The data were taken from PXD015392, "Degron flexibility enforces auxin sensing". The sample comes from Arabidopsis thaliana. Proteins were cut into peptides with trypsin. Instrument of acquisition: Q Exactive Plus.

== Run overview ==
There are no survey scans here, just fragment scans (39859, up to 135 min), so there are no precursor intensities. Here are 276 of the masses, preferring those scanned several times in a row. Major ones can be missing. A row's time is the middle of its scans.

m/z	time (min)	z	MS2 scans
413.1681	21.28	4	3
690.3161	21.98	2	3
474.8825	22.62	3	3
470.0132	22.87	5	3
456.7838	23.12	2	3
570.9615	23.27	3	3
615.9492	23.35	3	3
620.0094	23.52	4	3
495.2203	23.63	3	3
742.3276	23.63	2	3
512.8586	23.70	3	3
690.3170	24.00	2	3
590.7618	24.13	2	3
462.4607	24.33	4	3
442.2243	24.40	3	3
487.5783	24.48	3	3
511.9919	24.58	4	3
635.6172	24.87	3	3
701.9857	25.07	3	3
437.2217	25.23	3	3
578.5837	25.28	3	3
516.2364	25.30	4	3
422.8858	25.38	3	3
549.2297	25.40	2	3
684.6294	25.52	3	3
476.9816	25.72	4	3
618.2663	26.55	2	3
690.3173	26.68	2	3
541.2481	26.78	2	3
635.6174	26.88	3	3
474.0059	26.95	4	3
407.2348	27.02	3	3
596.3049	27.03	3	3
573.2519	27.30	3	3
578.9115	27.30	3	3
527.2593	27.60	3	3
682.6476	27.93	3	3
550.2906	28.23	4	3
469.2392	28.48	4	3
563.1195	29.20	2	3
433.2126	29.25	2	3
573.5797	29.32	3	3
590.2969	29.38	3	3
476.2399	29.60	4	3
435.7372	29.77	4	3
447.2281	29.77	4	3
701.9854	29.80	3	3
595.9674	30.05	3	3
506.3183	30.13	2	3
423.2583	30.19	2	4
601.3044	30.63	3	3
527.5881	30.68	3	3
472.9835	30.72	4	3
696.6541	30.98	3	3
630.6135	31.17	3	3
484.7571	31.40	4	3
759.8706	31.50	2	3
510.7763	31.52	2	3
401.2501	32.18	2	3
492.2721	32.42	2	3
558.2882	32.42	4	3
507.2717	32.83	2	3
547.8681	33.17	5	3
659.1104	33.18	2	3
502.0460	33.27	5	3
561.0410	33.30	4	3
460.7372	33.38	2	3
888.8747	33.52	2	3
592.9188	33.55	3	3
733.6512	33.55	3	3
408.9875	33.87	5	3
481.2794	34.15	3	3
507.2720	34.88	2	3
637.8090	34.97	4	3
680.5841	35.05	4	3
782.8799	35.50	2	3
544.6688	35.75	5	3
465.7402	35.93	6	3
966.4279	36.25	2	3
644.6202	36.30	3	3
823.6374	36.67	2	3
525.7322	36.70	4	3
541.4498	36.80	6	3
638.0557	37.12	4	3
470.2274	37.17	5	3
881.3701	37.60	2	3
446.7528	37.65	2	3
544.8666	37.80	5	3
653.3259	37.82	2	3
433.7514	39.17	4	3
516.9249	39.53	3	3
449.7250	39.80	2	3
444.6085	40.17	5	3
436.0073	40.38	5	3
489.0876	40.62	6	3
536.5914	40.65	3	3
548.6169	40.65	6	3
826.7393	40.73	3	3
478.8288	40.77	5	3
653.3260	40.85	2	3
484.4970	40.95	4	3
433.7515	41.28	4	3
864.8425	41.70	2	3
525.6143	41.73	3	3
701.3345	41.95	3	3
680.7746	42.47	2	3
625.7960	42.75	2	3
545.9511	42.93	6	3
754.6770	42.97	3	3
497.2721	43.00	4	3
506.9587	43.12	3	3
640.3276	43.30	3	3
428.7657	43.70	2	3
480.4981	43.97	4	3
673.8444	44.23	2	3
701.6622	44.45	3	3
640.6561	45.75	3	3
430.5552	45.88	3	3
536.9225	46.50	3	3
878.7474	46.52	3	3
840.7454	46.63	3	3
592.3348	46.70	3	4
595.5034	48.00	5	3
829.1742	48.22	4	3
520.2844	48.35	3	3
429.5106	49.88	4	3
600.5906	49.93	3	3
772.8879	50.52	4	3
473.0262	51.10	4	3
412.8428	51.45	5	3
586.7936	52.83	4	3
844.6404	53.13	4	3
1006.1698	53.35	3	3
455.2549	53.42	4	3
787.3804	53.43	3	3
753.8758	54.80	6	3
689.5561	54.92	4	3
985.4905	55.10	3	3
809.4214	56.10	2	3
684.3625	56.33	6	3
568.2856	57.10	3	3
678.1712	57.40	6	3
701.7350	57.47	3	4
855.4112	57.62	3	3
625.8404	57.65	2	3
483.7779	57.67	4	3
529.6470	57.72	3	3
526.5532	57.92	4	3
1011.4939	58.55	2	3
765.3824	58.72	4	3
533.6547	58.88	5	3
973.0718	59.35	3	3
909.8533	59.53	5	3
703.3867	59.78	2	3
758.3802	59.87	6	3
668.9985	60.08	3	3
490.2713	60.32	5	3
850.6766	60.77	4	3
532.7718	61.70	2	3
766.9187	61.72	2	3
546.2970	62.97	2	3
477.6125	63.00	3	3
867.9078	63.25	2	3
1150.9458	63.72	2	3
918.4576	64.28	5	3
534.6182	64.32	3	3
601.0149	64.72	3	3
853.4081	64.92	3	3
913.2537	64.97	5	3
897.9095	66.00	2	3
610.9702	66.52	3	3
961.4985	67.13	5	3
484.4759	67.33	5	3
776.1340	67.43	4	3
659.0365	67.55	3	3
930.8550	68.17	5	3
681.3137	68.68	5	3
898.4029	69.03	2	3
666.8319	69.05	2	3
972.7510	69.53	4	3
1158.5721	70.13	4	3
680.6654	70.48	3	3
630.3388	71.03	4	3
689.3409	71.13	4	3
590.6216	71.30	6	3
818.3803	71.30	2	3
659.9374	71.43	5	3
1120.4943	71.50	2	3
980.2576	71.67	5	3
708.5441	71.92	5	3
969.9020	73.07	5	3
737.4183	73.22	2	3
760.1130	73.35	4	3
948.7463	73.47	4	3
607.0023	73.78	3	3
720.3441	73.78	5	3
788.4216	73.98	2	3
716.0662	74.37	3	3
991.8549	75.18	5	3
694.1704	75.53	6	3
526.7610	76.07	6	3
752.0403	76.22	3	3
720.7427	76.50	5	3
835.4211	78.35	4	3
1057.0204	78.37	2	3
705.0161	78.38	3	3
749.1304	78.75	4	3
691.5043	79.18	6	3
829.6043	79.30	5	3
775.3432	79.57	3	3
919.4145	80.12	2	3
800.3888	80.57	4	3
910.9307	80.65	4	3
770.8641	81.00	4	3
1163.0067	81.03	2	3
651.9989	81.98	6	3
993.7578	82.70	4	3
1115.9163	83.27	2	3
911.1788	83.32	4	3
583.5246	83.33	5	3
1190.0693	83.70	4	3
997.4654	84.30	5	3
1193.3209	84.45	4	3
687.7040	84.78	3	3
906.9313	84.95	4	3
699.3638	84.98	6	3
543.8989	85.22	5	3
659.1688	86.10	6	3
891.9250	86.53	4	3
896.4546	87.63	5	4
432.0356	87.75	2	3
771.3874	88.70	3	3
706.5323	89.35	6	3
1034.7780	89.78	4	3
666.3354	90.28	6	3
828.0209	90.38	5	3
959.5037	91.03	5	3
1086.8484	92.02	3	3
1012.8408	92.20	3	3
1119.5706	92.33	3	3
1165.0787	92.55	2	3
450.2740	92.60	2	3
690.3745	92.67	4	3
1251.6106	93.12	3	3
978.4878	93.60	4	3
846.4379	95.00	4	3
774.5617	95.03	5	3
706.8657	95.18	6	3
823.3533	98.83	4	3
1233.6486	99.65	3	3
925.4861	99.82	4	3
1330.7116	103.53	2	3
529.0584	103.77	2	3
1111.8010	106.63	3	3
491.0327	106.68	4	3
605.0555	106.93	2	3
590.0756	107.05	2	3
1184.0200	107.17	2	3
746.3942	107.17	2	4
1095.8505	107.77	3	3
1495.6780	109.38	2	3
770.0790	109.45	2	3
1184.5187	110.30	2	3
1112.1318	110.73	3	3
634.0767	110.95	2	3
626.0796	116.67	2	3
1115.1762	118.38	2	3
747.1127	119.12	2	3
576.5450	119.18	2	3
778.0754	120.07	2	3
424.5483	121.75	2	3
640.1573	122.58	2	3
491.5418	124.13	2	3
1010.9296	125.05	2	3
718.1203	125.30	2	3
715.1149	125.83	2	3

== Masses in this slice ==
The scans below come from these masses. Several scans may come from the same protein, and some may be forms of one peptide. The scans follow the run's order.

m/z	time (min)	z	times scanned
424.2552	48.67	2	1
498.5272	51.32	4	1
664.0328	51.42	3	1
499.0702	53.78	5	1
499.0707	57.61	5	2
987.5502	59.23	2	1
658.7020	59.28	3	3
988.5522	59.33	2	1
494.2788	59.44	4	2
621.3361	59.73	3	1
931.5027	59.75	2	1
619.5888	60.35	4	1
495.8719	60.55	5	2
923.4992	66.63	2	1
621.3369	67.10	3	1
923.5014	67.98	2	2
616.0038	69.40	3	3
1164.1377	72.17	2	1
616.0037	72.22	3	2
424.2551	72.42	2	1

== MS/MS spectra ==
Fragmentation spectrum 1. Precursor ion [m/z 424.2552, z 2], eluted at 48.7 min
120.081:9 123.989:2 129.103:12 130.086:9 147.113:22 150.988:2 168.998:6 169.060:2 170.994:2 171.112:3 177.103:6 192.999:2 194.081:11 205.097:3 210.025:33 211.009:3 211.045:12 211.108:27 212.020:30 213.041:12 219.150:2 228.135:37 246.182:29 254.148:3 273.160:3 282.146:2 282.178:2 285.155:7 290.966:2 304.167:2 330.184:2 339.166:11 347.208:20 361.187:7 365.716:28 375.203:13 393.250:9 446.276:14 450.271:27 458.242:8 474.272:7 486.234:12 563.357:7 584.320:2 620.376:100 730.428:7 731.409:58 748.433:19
Fragment ions: y(1) +K at 147.113, y(2) +V at 246.182, y(3) +F at 393.250, y(4) +G at 450.271, y(5) +L at 563.357, y(5) 2+ at 282.178, y(6) +G at 620.376, y(7) +Q at 748.433, b(2) +VQ at 228.135, b(3) +G at 285.155, y(1)-H2O at 129.103, y(1)-NH3 at 130.086, y(7)-NH3 at 731.409, b(2)-NH3 at 211.108, b(6)-H2O at 584.320, internal GL at 171.112, internal GF-CO at 177.103, internal GF at 205.097, internal GFV at 304.167, internal GLGF at 375.203, imm F at 120.081
Peptide matches:
  VQGLGFVK (very high, 99%)

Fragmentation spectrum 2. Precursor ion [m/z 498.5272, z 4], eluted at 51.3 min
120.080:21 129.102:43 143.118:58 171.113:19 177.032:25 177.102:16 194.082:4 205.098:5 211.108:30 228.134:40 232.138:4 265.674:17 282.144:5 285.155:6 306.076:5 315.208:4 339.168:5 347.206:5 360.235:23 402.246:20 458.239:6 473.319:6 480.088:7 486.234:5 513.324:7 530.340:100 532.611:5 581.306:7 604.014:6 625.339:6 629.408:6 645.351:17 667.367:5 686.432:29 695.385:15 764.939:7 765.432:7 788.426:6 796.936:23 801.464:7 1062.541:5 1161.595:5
Fragment ions: y(3) +GRK at 360.235, y(4) +I at 473.319, y(5) +G at 530.340, y(5) 2+ at 265.674, y(6) +V at 629.408, y(6) 2+ at 315.208, y(7) +G at 686.432, y(8) +D at 801.464, y(10) +NM(ox) at 1062.541, y(11) +V at 1161.595, y(11) 2+ at 581.306, y(12) 2+ +K at 645.351, y(15) 2+ +GFV at 796.936, b(2) +VQ at 228.134, b(3) +G at 285.155, y(1)-H2O at 129.102, y(15)-NH3 2+ at 788.426, b(2)-NH3 at 211.108, internal GL-CO at 143.118, internal GL at 171.113, internal GF-CO at 177.102, internal GF at 205.098, imm F at 120.080
Peptide matches:
  VQGLGFVKVNM(ox)DGVGIGRK with an M+1 precursor (very high, 99%)

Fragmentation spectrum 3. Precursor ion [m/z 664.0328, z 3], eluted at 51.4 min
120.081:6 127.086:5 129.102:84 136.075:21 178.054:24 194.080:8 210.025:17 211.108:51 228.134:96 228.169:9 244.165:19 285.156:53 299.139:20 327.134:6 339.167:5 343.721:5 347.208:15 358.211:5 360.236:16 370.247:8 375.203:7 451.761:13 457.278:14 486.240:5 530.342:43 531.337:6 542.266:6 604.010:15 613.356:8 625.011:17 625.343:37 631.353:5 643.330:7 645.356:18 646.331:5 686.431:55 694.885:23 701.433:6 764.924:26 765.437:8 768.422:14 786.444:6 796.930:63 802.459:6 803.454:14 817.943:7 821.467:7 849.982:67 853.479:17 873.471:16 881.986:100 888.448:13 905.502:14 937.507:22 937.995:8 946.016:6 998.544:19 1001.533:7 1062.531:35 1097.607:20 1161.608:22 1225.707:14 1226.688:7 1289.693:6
Against scan 1, the neutral mass is about 1142.58 Da heavier. Recurring here: scan 1's b(2) and b(3). Shifted by that mass, divided by the ion's charge: that scan's y(1) to 1289.693 (y(12) here), y(5) 2+ to 853.479 (y(16) 2+ here).
Fragment ions: y(3) +GRK at 360.236, y(5) +GI at 530.342, y(7) +GV at 686.431, y(7) 2+ at 343.721, y(10) +NM(ox)D at 1062.531, y(11) +V at 1161.608, y(12) +K at 1289.693, y(12) 2+ at 645.356, y(13) 2+ +V at 694.885, y(14) 2+ +F at 768.422, y(15) 2+ +G at 796.930, y(16) 2+ +L at 853.479, y(17) 2+ +G at 881.986, y(18) 2+ +Q at 946.016, b(2) +VQ at 228.134, b(3) +G at 285.156, y(1)-H2O at 129.102, y(10)-CH4SO at 998.544, y(11)-CH4SO at 1097.607, y(12)-CH4SO at 1225.707, y(12)-CH4SO 2+ at 613.356, y(17)-CH4SO 2+ at 849.982, y(17)-NH3 2+ at 873.471, y(18)-NH3 2+ at 937.507, b(2)-NH3 at 211.108, internal VK at 228.169, internal GLGF at 375.203, imm F at 120.081
Peptide matches:
  VQGLGFVKVNM(ox)DGVGIGRK (very high, 99%)

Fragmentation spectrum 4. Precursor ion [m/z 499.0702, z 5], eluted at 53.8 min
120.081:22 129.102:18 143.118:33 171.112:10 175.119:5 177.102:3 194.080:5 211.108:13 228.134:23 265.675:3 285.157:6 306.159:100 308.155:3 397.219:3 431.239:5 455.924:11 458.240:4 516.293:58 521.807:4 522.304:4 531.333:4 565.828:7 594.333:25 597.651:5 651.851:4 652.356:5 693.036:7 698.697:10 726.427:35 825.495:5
Against scan 3, this peptide measures about 501.24 Da heavier. Shared peaks include scan 3's b(2) and b(3). Moved by the same mass, divided by the ion's charge: that scan's y(7) 2+ to 594.333 (y(11) 2+ here).
Fragment ions: y(1) +R at 175.119, y(2) +M at 306.159, y(7) 2+ at 431.239, y(9) 2+ +GI at 516.293, y(10) 2+ +V at 565.828, y(11) 2+ +G at 594.333, y(12) 2+ +D at 651.851, y(16) 3+ at 597.651, y(19) 3+ +GFV at 698.697, b(2) +VQ at 228.134, b(3) +G at 285.157, b(10) 2+ at 521.807, b(2)-NH3 at 211.108, internal GL-CO at 143.118, internal GL at 171.112, imm F at 120.081, y(12) 2+ 13C at 652.356
Peptide matches:
  VQGLGFVKVNM(ox)DGVGIGRKVDMR (very high, 99%)

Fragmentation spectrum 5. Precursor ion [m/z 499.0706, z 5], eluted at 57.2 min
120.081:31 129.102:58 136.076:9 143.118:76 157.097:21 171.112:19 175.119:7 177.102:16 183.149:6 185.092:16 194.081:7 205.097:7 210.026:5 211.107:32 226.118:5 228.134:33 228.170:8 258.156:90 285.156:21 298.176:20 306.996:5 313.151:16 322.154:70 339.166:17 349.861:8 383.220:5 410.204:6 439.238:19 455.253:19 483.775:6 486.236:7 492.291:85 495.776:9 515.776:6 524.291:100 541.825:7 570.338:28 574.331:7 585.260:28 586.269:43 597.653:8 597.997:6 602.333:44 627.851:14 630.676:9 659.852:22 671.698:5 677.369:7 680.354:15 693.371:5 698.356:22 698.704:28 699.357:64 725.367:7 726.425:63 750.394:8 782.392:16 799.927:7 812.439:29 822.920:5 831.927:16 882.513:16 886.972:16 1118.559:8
The same precursor as scan 4, but 3 min later. A modification may sit on another residue here, which would move the fragments between the two sites. Shared peaks include that scan's b(2), b(3), y(1), y(16) 3+ and y(19) 3+.
Fragment ions: y(1) +R at 175.119, y(2) +M(ox) at 322.154, y(7) 2+ at 439.238, y(8) 2+ +I at 495.776, y(9) 2+ +G at 524.291, y(9) 3+ at 349.861, y(12) 2+ +DGV at 659.852, y(13) 2+ +M at 725.367, y(14) 2+ +N at 782.392, y(15) 2+ +V at 831.927, y(16) 3+ +K at 597.653, y(17) 3+ +V at 630.676, y(19) 3+ +GF at 698.704, b(2) +VQ at 228.134, b(3) +G at 285.156, b(5) +LG at 455.253, b(6) +F at 602.333, y(2)-CH4SO at 258.156, y(9)-CH4SO 2+ at 492.291, y(9)-NH3 2+ at 515.776, y(12)-CH4SO 2+ at 627.851, y(13)-CH4SO 2+ at 693.371, y(14)-CH4SO 2+ at 750.394, y(15)-CH4SO 2+ at 799.927, y(15)-H2O 2+ at 822.920, y(16)-H2O 2+ at 886.972, b(2)-NH3 at 211.107, imm F at 120.081
Peptide matches:
  VQGLGFVKVNMDGVGIGRKVDM(ox)R (very high, 99%)

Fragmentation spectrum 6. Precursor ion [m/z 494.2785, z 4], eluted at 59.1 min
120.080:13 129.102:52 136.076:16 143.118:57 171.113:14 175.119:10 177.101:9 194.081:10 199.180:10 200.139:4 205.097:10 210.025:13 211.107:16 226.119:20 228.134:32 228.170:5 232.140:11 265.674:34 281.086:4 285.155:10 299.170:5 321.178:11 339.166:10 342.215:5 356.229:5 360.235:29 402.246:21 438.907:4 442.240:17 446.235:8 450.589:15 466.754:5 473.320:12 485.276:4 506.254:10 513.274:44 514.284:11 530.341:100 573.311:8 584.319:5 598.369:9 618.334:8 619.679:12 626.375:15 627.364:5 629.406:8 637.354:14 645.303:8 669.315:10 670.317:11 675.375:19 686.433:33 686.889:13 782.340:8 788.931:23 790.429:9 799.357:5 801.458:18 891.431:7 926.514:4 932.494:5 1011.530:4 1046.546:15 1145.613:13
Against scan 3, this peptide measures about 15.99 Da lighter. Shared peaks include scan 3's b(2), b(3), y(3), y(5) and y(7). Moved by the same mass, divided by the ion's charge: scan 3's y(10) to 1046.546, y(11) to 1145.613, y(12) 2+ to 637.354, y(13) 2+ to 686.889, y(15) 2+ to 788.931.
Fragment ions: y(3) +GRK at 360.235, y(4) +I at 473.320, y(5) +G at 530.341, y(5) 2+ at 265.674, y(6) +V at 629.406, y(7) +G at 686.433, y(8) +D at 801.458, y(9) +M at 932.494, y(9) 2+ at 466.754, y(10) +N at 1046.546, y(11) +V at 1145.613, y(11) 2+ at 573.311, y(12) 2+ +K at 637.354, y(13) 2+ +V at 686.889, y(15) 2+ +GF at 788.931, b(2) +VQ at 228.134, b(3) +G at 285.155, y(1)-H2O at 129.102, b(2)-NH3 at 211.107, b(6)-H2O at 584.319, a(2) at 200.139, internal GL-CO at 143.118, internal GL at 171.113, internal GF-CO at 177.101, internal GF at 205.097, internal VK at 228.170, internal QGL at 299.170, internal KVN at 342.215, imm F at 120.080
Peptide matches:
  VQGLGFVKVNMDGVGIGRK (very high, 99%)

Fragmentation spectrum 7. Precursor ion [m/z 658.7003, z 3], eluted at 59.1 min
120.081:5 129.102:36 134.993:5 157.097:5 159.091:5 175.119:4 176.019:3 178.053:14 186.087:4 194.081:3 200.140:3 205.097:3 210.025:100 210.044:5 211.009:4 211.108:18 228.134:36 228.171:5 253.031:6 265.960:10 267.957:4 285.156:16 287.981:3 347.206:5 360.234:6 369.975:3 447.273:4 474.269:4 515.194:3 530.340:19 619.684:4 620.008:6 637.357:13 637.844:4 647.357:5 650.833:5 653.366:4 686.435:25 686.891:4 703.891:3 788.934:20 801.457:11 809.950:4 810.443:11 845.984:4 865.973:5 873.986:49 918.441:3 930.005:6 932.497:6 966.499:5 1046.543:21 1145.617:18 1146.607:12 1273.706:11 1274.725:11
The same neutral mass as scan 6, at another charge and at about the same time. Recurring here: scan 6's y(7), y(8), y(9), y(10), y(11), y(12) 2+, y(13) 2+ and y(15) 2+.
Fragment ions: y(3) +GRK at 360.234, y(5) +GI at 530.340, y(7) +GV at 686.435, y(8) +D at 801.457, y(9) +M at 932.497, y(10) +N at 1046.543, y(11) +V at 1145.617, y(12) +K at 1273.706, y(12) 2+ at 637.357, y(13) 2+ +V at 686.891, y(15) 2+ +GF at 788.934, y(17) 2+ +GL at 873.986, b(2) +VQ at 228.134, b(3) +G at 285.156, y(1)-H2O at 129.102, b(2)-NH3 at 211.108, a(2) at 200.140, internal GV at 157.097, internal QG at 186.087, internal GF at 205.097, internal VK at 228.171, imm F at 120.081
Peptide matches:
  VQGLGFVKVNMDGVGIGRK (very high, 99%)

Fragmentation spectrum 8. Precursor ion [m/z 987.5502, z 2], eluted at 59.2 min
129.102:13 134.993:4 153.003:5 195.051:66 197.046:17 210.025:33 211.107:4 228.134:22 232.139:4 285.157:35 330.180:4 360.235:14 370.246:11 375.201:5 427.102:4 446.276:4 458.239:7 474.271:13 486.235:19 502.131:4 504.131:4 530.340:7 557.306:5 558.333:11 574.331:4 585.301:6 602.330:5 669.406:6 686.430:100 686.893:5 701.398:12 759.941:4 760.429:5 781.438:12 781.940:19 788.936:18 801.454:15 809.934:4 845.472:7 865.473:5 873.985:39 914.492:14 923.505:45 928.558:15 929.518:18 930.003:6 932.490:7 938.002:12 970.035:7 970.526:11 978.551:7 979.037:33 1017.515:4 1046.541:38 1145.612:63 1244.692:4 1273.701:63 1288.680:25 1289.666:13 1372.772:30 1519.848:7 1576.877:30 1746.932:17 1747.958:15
The same neutral mass as scan 6, at another charge and at about the same time. The peaks in common include scan 6's y(5), y(7), y(8), y(9), y(10), y(11), y(13) 2+ and y(15) 2+.
Fragment ions: y(3) +GRK at 360.235, y(5) +GI at 530.340, y(7) +GV at 686.430, y(8) +D at 801.454, y(9) +M at 932.490, y(10) +N at 1046.541, y(11) +V at 1145.612, y(12) +K at 1273.701, y(13) +V at 1372.772, y(13) 2+ at 686.893, y(14) +F at 1519.848, y(14) 2+ at 760.429, y(15) +G at 1576.877, y(15) 2+ at 788.936, y(16) 2+ +L at 845.472, y(17) 2+ +G at 873.985, y(18) 2+ +Q at 938.002, b(2) +VQ at 228.134, b(3) +G at 285.157, b(6) +LGF at 602.330, b(7) +V at 701.398, b(9) +KV at 928.558, b(12) +NMD at 1288.680, b(18) 2+ at 914.492, y(1)-H2O at 129.102, y(7)-NH3 at 669.406, y(9)-NH3 2+ at 458.239, y(17)-NH3 2+ at 865.473, y(18)-NH3 2+ at 929.518, b(2)-NH3 at 211.107, b(6)-NH3 at 585.301, a(6) at 574.331, parent-H2O 2+ at 978.551, parent-NH3 2+ at 979.037, internal GLGF at 375.201
Peptide matches:
  VQGLGFVKVNMDGVGIGRK (very high, 99%)

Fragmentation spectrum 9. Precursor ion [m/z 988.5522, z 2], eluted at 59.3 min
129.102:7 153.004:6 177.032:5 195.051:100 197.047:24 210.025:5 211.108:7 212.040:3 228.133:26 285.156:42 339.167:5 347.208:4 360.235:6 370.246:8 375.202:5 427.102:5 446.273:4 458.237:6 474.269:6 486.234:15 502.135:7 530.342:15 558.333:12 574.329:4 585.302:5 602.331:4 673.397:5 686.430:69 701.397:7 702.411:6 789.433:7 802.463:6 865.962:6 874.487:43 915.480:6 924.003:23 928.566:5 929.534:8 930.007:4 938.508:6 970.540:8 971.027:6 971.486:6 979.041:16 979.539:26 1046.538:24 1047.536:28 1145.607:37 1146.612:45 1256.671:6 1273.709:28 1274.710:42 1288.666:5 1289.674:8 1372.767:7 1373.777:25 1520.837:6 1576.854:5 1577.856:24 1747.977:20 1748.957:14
Fragment ions: y(3) +GRK at 360.235, y(5) +GI at 530.342, y(7) +GV at 686.430, y(10) +NMD at 1046.538, y(11) +V at 1145.607, y(12) +K at 1273.709, y(13) +V at 1372.767, y(15) +GF at 1576.854, b(2) +VQ at 228.133, b(3) +G at 285.156, b(6) +LGF at 602.331, b(7) +V at 701.397, b(9) +KV at 928.566, b(12) +NMD at 1288.666, y(1)-H2O at 129.102, y(9)-NH3 at 915.480, y(9)-NH3 2+ at 458.237, y(12)-NH3 at 1256.671, b(2)-NH3 at 211.108, b(6)-NH3 at 585.302, a(7) at 673.397, parent-NH3 2+ at 979.041, internal GLGF at 375.202, parent-NH3 2+ 13C at 979.539, y(10) 13C at 1047.536, y(11) 13C at 1146.612, y(12) 13C at 1274.710, b(12) 13C at 1289.674, y(13) 13C at 1373.777, y(15) 13C at 1577.856
Peptide matches:
  VQGLGFVKVNMDGVGIGRK with an M+2 precursor (very high, 99%)

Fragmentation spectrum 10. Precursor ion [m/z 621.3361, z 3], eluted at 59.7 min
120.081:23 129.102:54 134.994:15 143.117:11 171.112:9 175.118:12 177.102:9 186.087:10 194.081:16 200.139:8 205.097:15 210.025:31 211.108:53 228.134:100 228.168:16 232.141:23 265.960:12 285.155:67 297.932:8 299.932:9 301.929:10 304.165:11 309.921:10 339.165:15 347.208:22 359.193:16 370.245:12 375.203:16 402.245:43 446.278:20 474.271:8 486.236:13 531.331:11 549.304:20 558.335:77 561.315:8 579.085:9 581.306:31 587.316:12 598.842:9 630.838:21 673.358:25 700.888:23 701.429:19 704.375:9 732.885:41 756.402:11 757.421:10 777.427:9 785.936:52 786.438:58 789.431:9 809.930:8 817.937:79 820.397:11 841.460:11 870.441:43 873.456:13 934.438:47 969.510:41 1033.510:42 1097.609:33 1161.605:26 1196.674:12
Relative to scan 3, this peptide measures about 128.09 Da lighter. Recurring here: that scan's b(2) and b(3). Moved by the same mass: scan 3's y(3) to 232.141 (y(2) here), y(5) to 402.245 (y(4) here), y(7) to 558.335 (y(6) here), y(10) to 934.438 (y(9) here), y(11) to 1033.510 (y(10) here).
Fragment ions: y(1) +R at 175.118, y(2) +G at 232.141, y(4) +GI at 402.245, y(6) +GV at 558.335, y(7) +D at 673.358, y(8) +M(ox) at 820.397, y(9) +N at 934.438, y(10) +V at 1033.510, y(11) +K at 1161.605, y(11) 2+ at 581.306, y(12) 2+ +V at 630.838, y(13) 2+ +F at 704.375, y(14) 2+ +G at 732.885, y(15) 2+ +L at 789.431, y(16) 2+ +G at 817.937, b(2) +VQ at 228.134, b(3) +G at 285.155, y(8)-CH4SO at 756.402, y(9)-CH4SO at 870.441, y(10)-CH4SO at 969.510, y(11)-CH4SO at 1097.609, y(11)-CH4SO 2+ at 549.304, y(12)-CH4SO at 1196.674, y(12)-CH4SO 2+ at 598.842, y(14)-CH4SO 2+ at 700.888, y(16)-CH4SO 2+ at 785.936, y(17)-NH3 2+ at 873.456, b(2)-NH3 at 211.108, a(2) at 200.139, internal GL-CO at 143.117, internal GL at 171.112, internal GF-CO at 177.102, internal QG at 186.087, internal GF at 205.097, internal VK at 228.168, internal GFV at 304.165, internal GLGF at 375.203, imm F at 120.081, y(16)-CH4SO 2+ 13C at 786.438
Peptide matches:
  VQGLGFVKVNM(ox)DGVGIGR (very high, 99%)

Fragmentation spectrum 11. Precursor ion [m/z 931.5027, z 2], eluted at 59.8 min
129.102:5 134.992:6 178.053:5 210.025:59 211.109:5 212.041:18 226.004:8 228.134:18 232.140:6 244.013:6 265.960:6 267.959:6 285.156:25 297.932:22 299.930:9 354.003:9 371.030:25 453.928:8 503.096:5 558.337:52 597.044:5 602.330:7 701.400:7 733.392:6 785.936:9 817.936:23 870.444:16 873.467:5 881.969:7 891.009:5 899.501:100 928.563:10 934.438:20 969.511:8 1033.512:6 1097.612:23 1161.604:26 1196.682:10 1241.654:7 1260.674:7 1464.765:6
Same neutral mass as scan 10, in a different charge state and at about the same time. The peaks in common include that scan's b(2), b(3), y(2), y(6), y(9), y(10), y(11) and y(16) 2+.
Fragment ions: y(2) +GR at 232.140, y(6) at 558.337, y(9) +NM(ox)D at 934.438, y(10) +V at 1033.512, y(11) +K at 1161.604, y(12) +V at 1260.674, y(14) +GF at 1464.765, y(16) 2+ +GL at 817.936, y(17) 2+ +Q at 881.969, b(2) +VQ at 228.134, b(3) +G at 285.156, b(6) +LGF at 602.330, b(7) +V at 701.400, b(9) +KV at 928.563, y(9)-CH4SO at 870.444, y(10)-CH4SO at 969.511, y(11)-CH4SO at 1097.612, y(12)-CH4SO at 1196.682, y(16)-CH4SO 2+ at 785.936, b(2)-NH3 at 211.109, parent-CH4SO 2+ at 899.501
Peptide matches:
  VQGLGFVKVNM(ox)DGVGIGR (very high, 99%)

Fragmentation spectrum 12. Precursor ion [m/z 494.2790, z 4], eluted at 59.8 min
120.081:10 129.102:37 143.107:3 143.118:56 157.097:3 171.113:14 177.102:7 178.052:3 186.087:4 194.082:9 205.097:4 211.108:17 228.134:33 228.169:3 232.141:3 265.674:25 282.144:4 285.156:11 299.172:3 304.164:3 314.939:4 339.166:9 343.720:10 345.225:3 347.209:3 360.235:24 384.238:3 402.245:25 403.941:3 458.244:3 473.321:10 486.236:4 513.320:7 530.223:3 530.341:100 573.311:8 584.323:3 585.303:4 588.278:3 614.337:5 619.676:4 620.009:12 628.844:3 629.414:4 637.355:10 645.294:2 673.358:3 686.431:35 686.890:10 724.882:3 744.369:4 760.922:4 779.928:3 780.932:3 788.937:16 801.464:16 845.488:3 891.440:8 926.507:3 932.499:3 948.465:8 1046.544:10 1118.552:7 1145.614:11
The same neutral mass as scan 8, at another charge. The peaks in common include that scan's y(7), y(8), y(9), y(10), y(11), y(13) 2+, y(15) 2+ and y(16) 2+.
Fragment ions: y(3) +GRK at 360.235, y(4) +I at 473.321, y(5) +G at 530.341, y(5) 2+ at 265.674, y(6) +V at 629.414, y(7) +G at 686.431, y(7) 2+ at 343.720, y(8) +D at 801.464, y(9) +M at 932.499, y(10) +N at 1046.544, y(11) +V at 1145.614, y(11) 2+ at 573.311, y(12) 2+ +K at 637.355, y(13) 2+ +V at 686.890, y(15) 2+ +GF at 788.937, y(16) 2+ +L at 845.488, b(2) +VQ at 228.134, b(3) +G at 285.156, b(13) 2+ at 673.358, y(1)-H2O at 129.102, y(5)-NH3 at 513.320, y(9)-NH3 2+ at 458.244, y(12)-NH3 2+ at 628.844, y(15)-H2O 2+ at 779.928, b(2)-NH3 at 211.108, b(6)-H2O at 584.323, b(6)-NH3 at 585.303, internal GL-CO at 143.118, internal GV at 157.097, internal GL at 171.113, internal GF-CO at 177.102, internal QG at 186.087, internal GF at 205.097, internal VK at 228.169, internal QGL at 299.172, internal GFV at 304.164, internal GIGR at 384.238, imm F at 120.081
Peptide matches:
  VQGLGFVKVNMDGVGIGRK (very high, 99%)

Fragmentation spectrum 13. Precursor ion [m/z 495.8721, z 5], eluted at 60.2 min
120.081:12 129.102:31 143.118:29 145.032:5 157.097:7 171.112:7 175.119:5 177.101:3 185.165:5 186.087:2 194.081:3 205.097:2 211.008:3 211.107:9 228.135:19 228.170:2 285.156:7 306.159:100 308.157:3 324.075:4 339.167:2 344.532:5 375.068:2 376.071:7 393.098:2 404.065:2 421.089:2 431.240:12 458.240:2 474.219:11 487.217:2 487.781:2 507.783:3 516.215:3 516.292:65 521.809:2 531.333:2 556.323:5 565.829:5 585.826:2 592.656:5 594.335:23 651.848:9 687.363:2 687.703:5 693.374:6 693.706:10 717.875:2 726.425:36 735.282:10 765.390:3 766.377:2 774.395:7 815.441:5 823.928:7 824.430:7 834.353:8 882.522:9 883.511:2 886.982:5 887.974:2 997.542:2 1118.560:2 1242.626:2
Relative to scan 4, the neutral mass is about 15.99 Da lighter. Recurring here: scan 4's b(10) 2+, y(1), y(2), y(7) 2+, y(9) 2+, y(10) 2+, y(11) 2+ and y(12) 2+. Moved by the same mass, divided by the ion's charge: scan 4's y(19) 3+ to 693.374.
Fragment ions: y(1) +R at 175.119, y(2) +M at 306.159, y(7) 2+ at 431.240, y(8) 2+ +I at 487.781, y(9) 2+ +G at 516.292, y(9) 3+ at 344.532, y(10) 2+ +V at 565.829, y(11) 2+ +G at 594.335, y(12) 2+ +D at 651.848, y(14) 2+ +NM at 774.395, y(15) 2+ +V at 823.928, y(16) 2+ +K at 887.974, y(19) 3+ +GFV at 693.374, b(2) +VQ at 228.135, b(3) +G at 285.156, b(10) 2+ at 521.809, y(9)-NH3 2+ at 507.783, y(11)-NH3 2+ at 585.826, y(14)-H2O 2+ at 765.390, b(2)-NH3 at 211.107, internal GV-CO at 129.102, internal GL-CO at 143.118, internal GV at 157.097, internal GL at 171.112, internal GF-CO at 177.101, internal QG at 186.087, internal GF at 205.097, internal VK at 228.170, imm F at 120.081, y(19) 3+ 13C at 693.706, y(15) 2+ 13C at 824.430
Peptide matches:
  VQGLGFVKVNMDGVGIGRKVDMR (very high, 99%)

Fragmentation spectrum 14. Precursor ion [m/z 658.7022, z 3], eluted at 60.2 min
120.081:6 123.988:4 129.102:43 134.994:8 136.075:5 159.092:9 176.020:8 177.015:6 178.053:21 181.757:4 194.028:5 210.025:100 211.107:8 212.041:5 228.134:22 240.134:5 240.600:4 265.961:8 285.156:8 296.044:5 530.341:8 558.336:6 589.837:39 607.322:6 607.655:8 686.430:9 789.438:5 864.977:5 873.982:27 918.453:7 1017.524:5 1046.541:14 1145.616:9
The same neutral mass as scan 6, in a different charge state. Recurring here: that scan's b(2), b(3), y(5), y(7), y(10) and y(11).
Fragment ions: y(5) at 530.341, y(7) +GV at 686.430, y(10) +NMD at 1046.541, y(11) +V at 1145.616, y(17) 2+ at 873.982, b(2) +VQ at 228.134, b(3) +G at 285.156, y(1)-H2O at 129.102, y(17)-H2O 2+ at 864.977, b(2)-NH3 at 211.107, imm F at 120.081
Peptide matches:
  VQGLGFVKVNMDGVGIGRK (high, 90%)

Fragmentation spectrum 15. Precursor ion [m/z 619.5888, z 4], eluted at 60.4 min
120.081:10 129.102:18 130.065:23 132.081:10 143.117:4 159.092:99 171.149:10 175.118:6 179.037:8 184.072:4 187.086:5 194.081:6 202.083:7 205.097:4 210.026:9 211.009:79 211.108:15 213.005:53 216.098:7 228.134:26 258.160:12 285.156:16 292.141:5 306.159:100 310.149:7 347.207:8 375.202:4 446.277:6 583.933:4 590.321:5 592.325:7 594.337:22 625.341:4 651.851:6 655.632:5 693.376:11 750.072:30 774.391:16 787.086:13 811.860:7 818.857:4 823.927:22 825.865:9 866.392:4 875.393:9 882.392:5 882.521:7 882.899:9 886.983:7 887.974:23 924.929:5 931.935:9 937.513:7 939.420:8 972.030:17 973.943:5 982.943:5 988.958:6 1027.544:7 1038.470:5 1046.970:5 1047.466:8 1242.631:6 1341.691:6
Same neutral mass as scan 13, at another charge and at about the same time. Shared peaks include that scan's y(1), y(2), y(11) 2+, y(12) 2+, y(14) 2+, y(15) 2+, y(16) 2+ and y(19) 3+.
Fragment ions: y(1) +R at 175.118, y(2) +M at 306.159, y(11) 2+ at 594.337, y(12) 2+ +D at 651.851, y(14) 2+ +NM at 774.391, y(15) 2+ +V at 823.927, y(16) 2+ +K at 887.974, y(16) 3+ at 592.325, y(17) 2+ +V at 937.513, y(17) 3+ at 625.341, y(19) 3+ +GF at 693.376, y(21) 3+ +GL at 750.072, b(2) +VQ at 228.134, b(3) +G at 285.156, b(2)-NH3 at 211.108, internal GLGF at 375.202, imm F at 120.081
Peptide matches:
  VQGLGFVKVNMDGVGIGRKVDMR (very high, 99%)

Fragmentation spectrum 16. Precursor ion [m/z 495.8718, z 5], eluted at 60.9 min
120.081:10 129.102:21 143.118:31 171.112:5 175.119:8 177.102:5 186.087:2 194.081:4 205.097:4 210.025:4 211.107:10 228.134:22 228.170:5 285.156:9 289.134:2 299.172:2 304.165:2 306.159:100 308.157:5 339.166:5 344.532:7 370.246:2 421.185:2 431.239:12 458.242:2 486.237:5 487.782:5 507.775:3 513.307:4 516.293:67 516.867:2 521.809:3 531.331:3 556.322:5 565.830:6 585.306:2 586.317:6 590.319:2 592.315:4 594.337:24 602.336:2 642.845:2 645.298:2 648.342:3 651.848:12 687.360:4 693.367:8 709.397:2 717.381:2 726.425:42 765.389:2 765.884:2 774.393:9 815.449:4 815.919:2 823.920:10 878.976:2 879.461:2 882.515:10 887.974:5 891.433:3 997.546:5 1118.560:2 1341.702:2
The same precursor as scan 13. The peaks in common include scan 13's y(9) 3+, y(10) 2+, y(11) 2+, y(12) 2+, y(14) 2+, y(15) 2+, y(16) 2+ and y(19) 3+.
Fragment ions: y(1) +R at 175.119, y(2) +M at 306.159, y(3) +D at 421.185, y(5) +KV at 648.342, y(7) 2+ +GR at 431.239, y(8) 2+ +I at 487.782, y(9) 2+ +G at 516.293, y(9) 3+ at 344.532, y(10) 2+ +V at 565.830, y(11) 2+ +G at 594.337, y(12) 2+ +D at 651.848, y(13) 2+ +M at 717.381, y(14) 2+ +N at 774.393, y(15) 2+ +V at 823.920, y(16) 2+ +K at 887.974, y(16) 3+ at 592.315, y(19) 3+ +GFV at 693.367, b(2) +VQ at 228.134, b(3) +G at 285.156, b(6) +LGF at 602.336, b(10) 2+ at 521.809, y(2)-NH3 at 289.134, y(9)-NH3 2+ at 507.775, y(12)-H2O 2+ at 642.845, y(14)-H2O 2+ at 765.389, y(14)-NH3 2+ at 765.884, y(16)-H2O 2+ at 878.976, y(16)-NH3 2+ at 879.461, b(2)-NH3 at 211.107, b(6)-NH3 at 585.306, internal GL-CO at 143.118, internal GL at 171.112, internal GF-CO at 177.102, internal QG at 186.087, internal GF at 205.097, internal VK at 228.170, internal QGL at 299.172, internal GFV at 304.165, imm F at 120.081
Peptide matches:
  VQGLGFVKVNMDGVGIGRKVDMR (very high, 99%)

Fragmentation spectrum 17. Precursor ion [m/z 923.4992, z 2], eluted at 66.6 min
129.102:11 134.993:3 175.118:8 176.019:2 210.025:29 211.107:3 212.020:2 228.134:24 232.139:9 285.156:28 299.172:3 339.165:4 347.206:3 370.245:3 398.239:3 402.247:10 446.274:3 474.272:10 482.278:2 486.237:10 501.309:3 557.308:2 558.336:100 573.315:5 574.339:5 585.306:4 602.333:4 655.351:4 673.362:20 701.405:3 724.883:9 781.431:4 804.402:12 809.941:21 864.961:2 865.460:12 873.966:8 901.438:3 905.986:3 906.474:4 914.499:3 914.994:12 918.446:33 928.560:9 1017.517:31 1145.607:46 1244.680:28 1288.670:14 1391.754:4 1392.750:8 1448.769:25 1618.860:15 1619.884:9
Compared with scan 10, this peptide measures about 16.00 Da lighter. The peaks in common include that scan's b(2), b(3), y(1), y(2), y(4), y(6) and y(7). Shifted by that mass, divided by the ion's charge: scan 10's y(8) to 804.402, y(9) to 918.446, y(10) to 1017.517, y(11) to 1145.607, y(11) 2+ to 573.315.
Fragment ions: y(1) +R at 175.118, y(2) +G at 232.139, y(4) +GI at 402.247, y(5) +V at 501.309, y(6) +G at 558.336, y(7) +D at 673.362, y(8) +M at 804.402, y(9) +N at 918.446, y(10) +V at 1017.517, y(11) +K at 1145.607, y(11) 2+ at 573.315, y(12) +V at 1244.680, y(13) +F at 1391.754, y(14) +G at 1448.769, y(14) 2+ at 724.883, y(15) 2+ +L at 781.431, y(16) +G at 1618.860, y(16) 2+ at 809.941, y(17) 2+ +Q at 873.966, b(2) +VQ at 228.134, b(3) +G at 285.156, b(4) +L at 398.239, b(6) +GF at 602.333, b(7) +V at 701.405, b(9) +KV at 928.560, b(12) +NMD at 1288.670, y(7)-H2O at 655.351, y(17)-H2O 2+ at 864.961, y(17)-NH3 2+ at 865.460, b(2)-NH3 at 211.107, b(6)-NH3 at 585.306, a(4) at 370.245, a(6) at 574.339, parent-H2O 2+ at 914.499, parent-NH3 2+ at 914.994, internal QGL at 299.172
Peptide matches:
  VQGLGFVKVNMDGVGIGR (very high, 99%)

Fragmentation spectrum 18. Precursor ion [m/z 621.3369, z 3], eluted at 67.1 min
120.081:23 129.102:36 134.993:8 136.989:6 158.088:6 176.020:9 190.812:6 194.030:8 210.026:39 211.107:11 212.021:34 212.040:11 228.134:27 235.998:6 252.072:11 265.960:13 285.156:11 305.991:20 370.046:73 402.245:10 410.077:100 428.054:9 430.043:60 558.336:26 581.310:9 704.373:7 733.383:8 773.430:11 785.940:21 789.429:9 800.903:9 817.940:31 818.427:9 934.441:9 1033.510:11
Same neutral mass as scan 11, at another charge, but 7 min later. The peaks in common include scan 11's b(2), b(3), y(6), y(9), y(10) and y(16) 2+.
Fragment ions: y(4) at 402.245, y(6) +GV at 558.336, y(9) +NM(ox)D at 934.441, y(10) +V at 1033.510, y(11) 2+ +K at 581.310, y(13) 2+ +FV at 704.373, y(15) 2+ +LG at 789.429, y(16) 2+ +G at 817.940, b(2) +VQ at 228.134, b(3) +G at 285.156, y(16)-CH4SO 2+ at 785.940, b(2)-NH3 at 211.107, imm F at 120.081
Peptide matches:
  VQGLGFVKVNM(ox)DGVGIGR (high, 90%)

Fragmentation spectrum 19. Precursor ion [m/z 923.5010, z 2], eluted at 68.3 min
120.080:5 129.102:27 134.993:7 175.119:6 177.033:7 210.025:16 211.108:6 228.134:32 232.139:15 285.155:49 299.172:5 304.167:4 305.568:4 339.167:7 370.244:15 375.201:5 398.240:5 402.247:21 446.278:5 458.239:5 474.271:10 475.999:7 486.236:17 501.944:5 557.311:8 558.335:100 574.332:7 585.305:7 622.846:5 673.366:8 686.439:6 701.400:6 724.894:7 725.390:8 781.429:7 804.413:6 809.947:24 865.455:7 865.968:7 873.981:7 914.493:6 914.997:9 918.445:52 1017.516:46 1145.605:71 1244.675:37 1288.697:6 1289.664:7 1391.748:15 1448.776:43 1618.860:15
Same precursor as scan 17, but 2 min later. Shared peaks include that scan's y(12), y(13), y(14), y(14) 2+, y(15) 2+, y(16), y(16) 2+ and y(17) 2+.
Fragment ions: y(1) +R at 175.119, y(2) +G at 232.139, y(4) +GI at 402.247, y(6) +GV at 558.335, y(7) +D at 673.366, y(8) +M at 804.413, y(9) +N at 918.445, y(10) +V at 1017.516, y(11) +K at 1145.605, y(12) +V at 1244.675, y(12) 2+ at 622.846, y(13) +F at 1391.748, y(14) +G at 1448.776, y(14) 2+ at 724.894, y(15) 2+ +L at 781.429, y(16) +G at 1618.860, y(16) 2+ at 809.947, y(17) 2+ +Q at 873.981, b(2) +VQ at 228.134, b(3) +G at 285.155, b(4) +L at 398.240, b(7) +GFV at 701.400, b(12) at 1288.697, y(17)-NH3 2+ at 865.455, b(2)-NH3 at 211.108, b(6)-NH3 at 585.305, a(4) at 370.244, parent-H2O 2+ at 914.493, parent-NH3 2+ at 914.997, internal QGL at 299.172, internal GFV at 304.167, internal GLGF at 375.201, imm F at 120.080, y(14) 2+ 13C at 725.390
Peptide matches:
  VQGLGFVKVNMDGVGIGR (very high, 99%)

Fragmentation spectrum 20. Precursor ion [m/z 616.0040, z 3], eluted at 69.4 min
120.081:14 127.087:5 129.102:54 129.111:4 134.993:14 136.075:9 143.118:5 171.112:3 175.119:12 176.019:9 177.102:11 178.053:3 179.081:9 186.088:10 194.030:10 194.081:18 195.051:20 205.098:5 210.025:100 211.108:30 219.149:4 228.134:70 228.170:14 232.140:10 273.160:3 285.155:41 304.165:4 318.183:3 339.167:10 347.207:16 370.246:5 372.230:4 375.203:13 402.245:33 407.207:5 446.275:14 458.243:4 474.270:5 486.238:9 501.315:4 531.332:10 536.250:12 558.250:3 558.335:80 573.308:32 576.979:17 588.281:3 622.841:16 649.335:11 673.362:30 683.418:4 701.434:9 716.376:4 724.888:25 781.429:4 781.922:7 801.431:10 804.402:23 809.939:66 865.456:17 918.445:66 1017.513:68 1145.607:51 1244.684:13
Same neutral mass as scan 19, in a different charge state. The peaks in common include that scan's y(9), y(10), y(11), y(12), y(12) 2+, y(14) 2+, y(15) 2+ and y(16) 2+.
Fragment ions: y(1) +R at 175.119, y(2) +G at 232.140, y(4) +GI at 402.245, y(5) +V at 501.315, y(6) +G at 558.335, y(7) +D at 673.362, y(8) +M at 804.402, y(9) +N at 918.445, y(10) +V at 1017.513, y(11) +K at 1145.607, y(11) 2+ at 573.308, y(12) +V at 1244.684, y(12) 2+ at 622.841, y(14) 2+ +GF at 724.888, y(15) 2+ +L at 781.429, y(16) 2+ +G at 809.939, b(2) +VQ at 228.134, b(3) +G at 285.155, y(14)-NH3 2+ at 716.376, y(16)-NH3 2+ at 801.431, y(17)-NH3 2+ at 865.456, b(2)-NH3 at 211.108, internal GL-CO at 143.118, internal GL at 171.112, internal GF-CO at 177.102, internal QG at 186.088, internal GF at 205.098, internal VK at 228.170, internal GFV at 304.165, internal LGF at 318.183, internal GLGF at 375.203, imm F at 120.081
Peptide matches:
  VQGLGFVKVNMDGVGIGR (very high, 99%)

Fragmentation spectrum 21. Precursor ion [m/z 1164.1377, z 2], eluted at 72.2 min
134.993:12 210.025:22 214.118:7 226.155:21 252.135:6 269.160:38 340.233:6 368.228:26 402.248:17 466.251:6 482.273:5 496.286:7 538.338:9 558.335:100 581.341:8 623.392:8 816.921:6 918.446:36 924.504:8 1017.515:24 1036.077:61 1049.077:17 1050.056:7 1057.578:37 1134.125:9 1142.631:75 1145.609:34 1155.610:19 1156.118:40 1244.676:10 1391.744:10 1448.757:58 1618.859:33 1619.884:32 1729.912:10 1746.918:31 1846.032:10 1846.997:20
Compared with scan 20, the neutral mass is about 481.27 Da heavier. Recurring here: that scan's y(4), y(6), y(9), y(10), y(11) and y(12).
Fragment ions: y(4) at 402.248, y(6) +GV at 558.335, y(9) +NMD at 918.446, y(10) +V at 1017.515, y(11) +K at 1145.609, y(12) +V at 1244.676, y(13) +F at 1391.744, y(14) +G at 1448.757, y(16) +GL at 1618.859, y(17) +Q at 1746.918, y(20) 2+ +PK(carb)V at 1057.578, b(2) +VN at 214.118, b(4) +PK(carb) at 482.273, b(5) +V at 581.341, y(17)-NH3 at 1729.912, y(20)-NH3 2+ at 1049.077, parent-NH3 2+ at 1155.610, internal PK(carb) at 269.160, internal PK(carb)V at 368.228, internal PK(carb)VQ at 496.286, parent-NH3 2+ 13C at 1156.118
Peptide matches:
  VNPK(carb)VQGLGFVKVNMDGVGIGR (moderate, 80%)
  (carb)-VNPKVQGLGFVKVNMDGVGIGR (very low, 10%)
The peaks do not settle the modification site.

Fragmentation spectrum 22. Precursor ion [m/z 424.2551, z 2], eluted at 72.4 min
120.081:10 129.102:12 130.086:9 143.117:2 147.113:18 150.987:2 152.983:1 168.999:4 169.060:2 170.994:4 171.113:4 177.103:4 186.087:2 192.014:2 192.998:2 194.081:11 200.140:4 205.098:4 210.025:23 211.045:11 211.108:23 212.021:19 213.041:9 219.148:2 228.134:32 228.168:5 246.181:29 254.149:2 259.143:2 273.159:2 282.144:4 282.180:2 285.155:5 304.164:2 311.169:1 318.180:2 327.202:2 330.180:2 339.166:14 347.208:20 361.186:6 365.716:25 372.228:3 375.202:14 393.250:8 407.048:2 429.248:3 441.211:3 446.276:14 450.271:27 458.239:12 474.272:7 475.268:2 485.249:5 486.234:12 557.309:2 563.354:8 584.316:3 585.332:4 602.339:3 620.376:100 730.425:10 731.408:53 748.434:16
Same precursor as scan 1, but 24 min later. The peaks in common include that scan's y(1), y(2), y(3), y(4), y(5), y(5) 2+, y(6) and y(7).
Fragment ions: y(1) +K at 147.113, y(2) +V at 246.181, y(3) +F at 393.250, y(4) +G at 450.271, y(5) +L at 563.354, y(5) 2+ at 282.180, y(6) +G at 620.376, y(7) +Q at 748.434, b(2) +VQ at 228.134, b(3) +G at 285.155, y(1)-H2O at 129.102, y(1)-NH3 at 130.086, y(2)-H2O at 228.168, y(7)-NH3 at 731.408, b(2)-NH3 at 211.108, b(6)-H2O at 584.316, a(2) at 200.140, internal GL-CO at 143.117, internal GL at 171.113, internal GF-CO at 177.103, internal QG at 186.087, internal GF at 205.098, internal GFV at 304.164, internal LGF at 318.180, internal GLGF at 375.202, imm F at 120.081
Peptide matches:
  VQGLGFVK (very high, 99%)

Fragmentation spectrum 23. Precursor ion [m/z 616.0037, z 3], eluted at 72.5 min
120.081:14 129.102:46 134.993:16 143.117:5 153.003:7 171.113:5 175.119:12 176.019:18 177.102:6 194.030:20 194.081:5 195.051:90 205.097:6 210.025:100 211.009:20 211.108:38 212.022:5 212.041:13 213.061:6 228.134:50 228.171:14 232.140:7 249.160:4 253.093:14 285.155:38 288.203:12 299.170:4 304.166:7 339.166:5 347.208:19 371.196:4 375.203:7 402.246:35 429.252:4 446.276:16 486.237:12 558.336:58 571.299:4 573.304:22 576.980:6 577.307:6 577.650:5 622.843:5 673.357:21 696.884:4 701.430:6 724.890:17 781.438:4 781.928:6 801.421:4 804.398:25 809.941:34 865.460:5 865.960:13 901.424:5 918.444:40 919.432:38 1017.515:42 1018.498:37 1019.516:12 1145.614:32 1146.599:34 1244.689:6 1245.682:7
The same precursor as scan 20, but 3 min later. The peaks in common include scan 20's y(8), y(9), y(10), y(11), y(11) 2+, y(12) 2+, y(14) 2+ and y(16) 2+.
Fragment ions: y(1) +R at 175.119, y(2) +G at 232.140, y(4) +GI at 402.246, y(6) +GV at 558.336, y(7) +D at 673.357, y(8) +M at 804.398, y(9) +N at 918.444, y(10) +V at 1017.515, y(11) +K at 1145.614, y(11) 2+ at 573.304, y(12) 2+ +V at 622.843, y(14) 2+ +GF at 724.890, y(16) 2+ +GL at 809.941, b(2) +VQ at 228.134, b(3) +G at 285.155, y(9)-NH3 at 901.424, y(16)-NH3 2+ at 801.421, y(17)-NH3 2+ at 865.460, b(2)-NH3 at 211.108, internal GL-CO at 143.117, internal GL at 171.113, internal GF-CO at 177.102, internal GF at 205.097, internal VK at 228.171, internal QGL at 299.170, internal GFV at 304.166, internal GLGF at 375.203, imm F at 120.081
Peptide matches:
  VQGLGFVKVNMDGVGIGR (very high, 99%)

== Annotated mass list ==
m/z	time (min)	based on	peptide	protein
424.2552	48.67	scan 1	VQGLGFVK	IAA12
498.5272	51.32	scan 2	VQGLGFVKVNM(ox)DGVGIGRK with an M+1 precursor	IAA12
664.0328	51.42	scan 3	VQGLGFVKVNM(ox)DGVGIGRK	IAA12
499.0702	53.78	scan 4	VQGLGFVKVNM(ox)DGVGIGRKVDMR	IAA12
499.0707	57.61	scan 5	VQGLGFVKVNMDGVGIGRKVDM(ox)R	IAA12
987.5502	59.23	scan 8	VQGLGFVKVNMDGVGIGRK	IAA12
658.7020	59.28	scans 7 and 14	VQGLGFVKVNMDGVGIGRK	IAA12
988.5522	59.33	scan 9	VQGLGFVKVNMDGVGIGRK with an M+2 precursor	IAA12
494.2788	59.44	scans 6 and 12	VQGLGFVKVNMDGVGIGRK	IAA12
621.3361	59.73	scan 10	VQGLGFVKVNM(ox)DGVGIGR	IAA12
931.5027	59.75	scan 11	VQGLGFVKVNM(ox)DGVGIGR	IAA12
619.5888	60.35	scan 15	VQGLGFVKVNMDGVGIGRKVDMR	IAA12
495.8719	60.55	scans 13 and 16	VQGLGFVKVNMDGVGIGRKVDMR	IAA12
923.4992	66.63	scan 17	VQGLGFVKVNMDGVGIGR	IAA12
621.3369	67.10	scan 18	VQGLGFVKVNM(ox)DGVGIGR	IAA12
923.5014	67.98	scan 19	VQGLGFVKVNMDGVGIGR	IAA12
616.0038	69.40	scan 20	VQGLGFVKVNMDGVGIGR	IAA12
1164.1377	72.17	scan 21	VNPK(carb)VQGLGFVKVNMDGVGIGR (site uncertain)	IAA12
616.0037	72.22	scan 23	VQGLGFVKVNMDGVGIGR	IAA12
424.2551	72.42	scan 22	VQGLGFVK	IAA12

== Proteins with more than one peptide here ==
- Scans 1, 2, 3, 4, 5, 6, 7, 8, 9, 10, 11, 12, 13, 14, 15, 16, 17, 18, 19, 20, 21, 22 and 23: 5 peptides of Auxin-responsive protein IAA12 (IAA12, Q38830). These scans cover residues 117-143 of its 239 residues.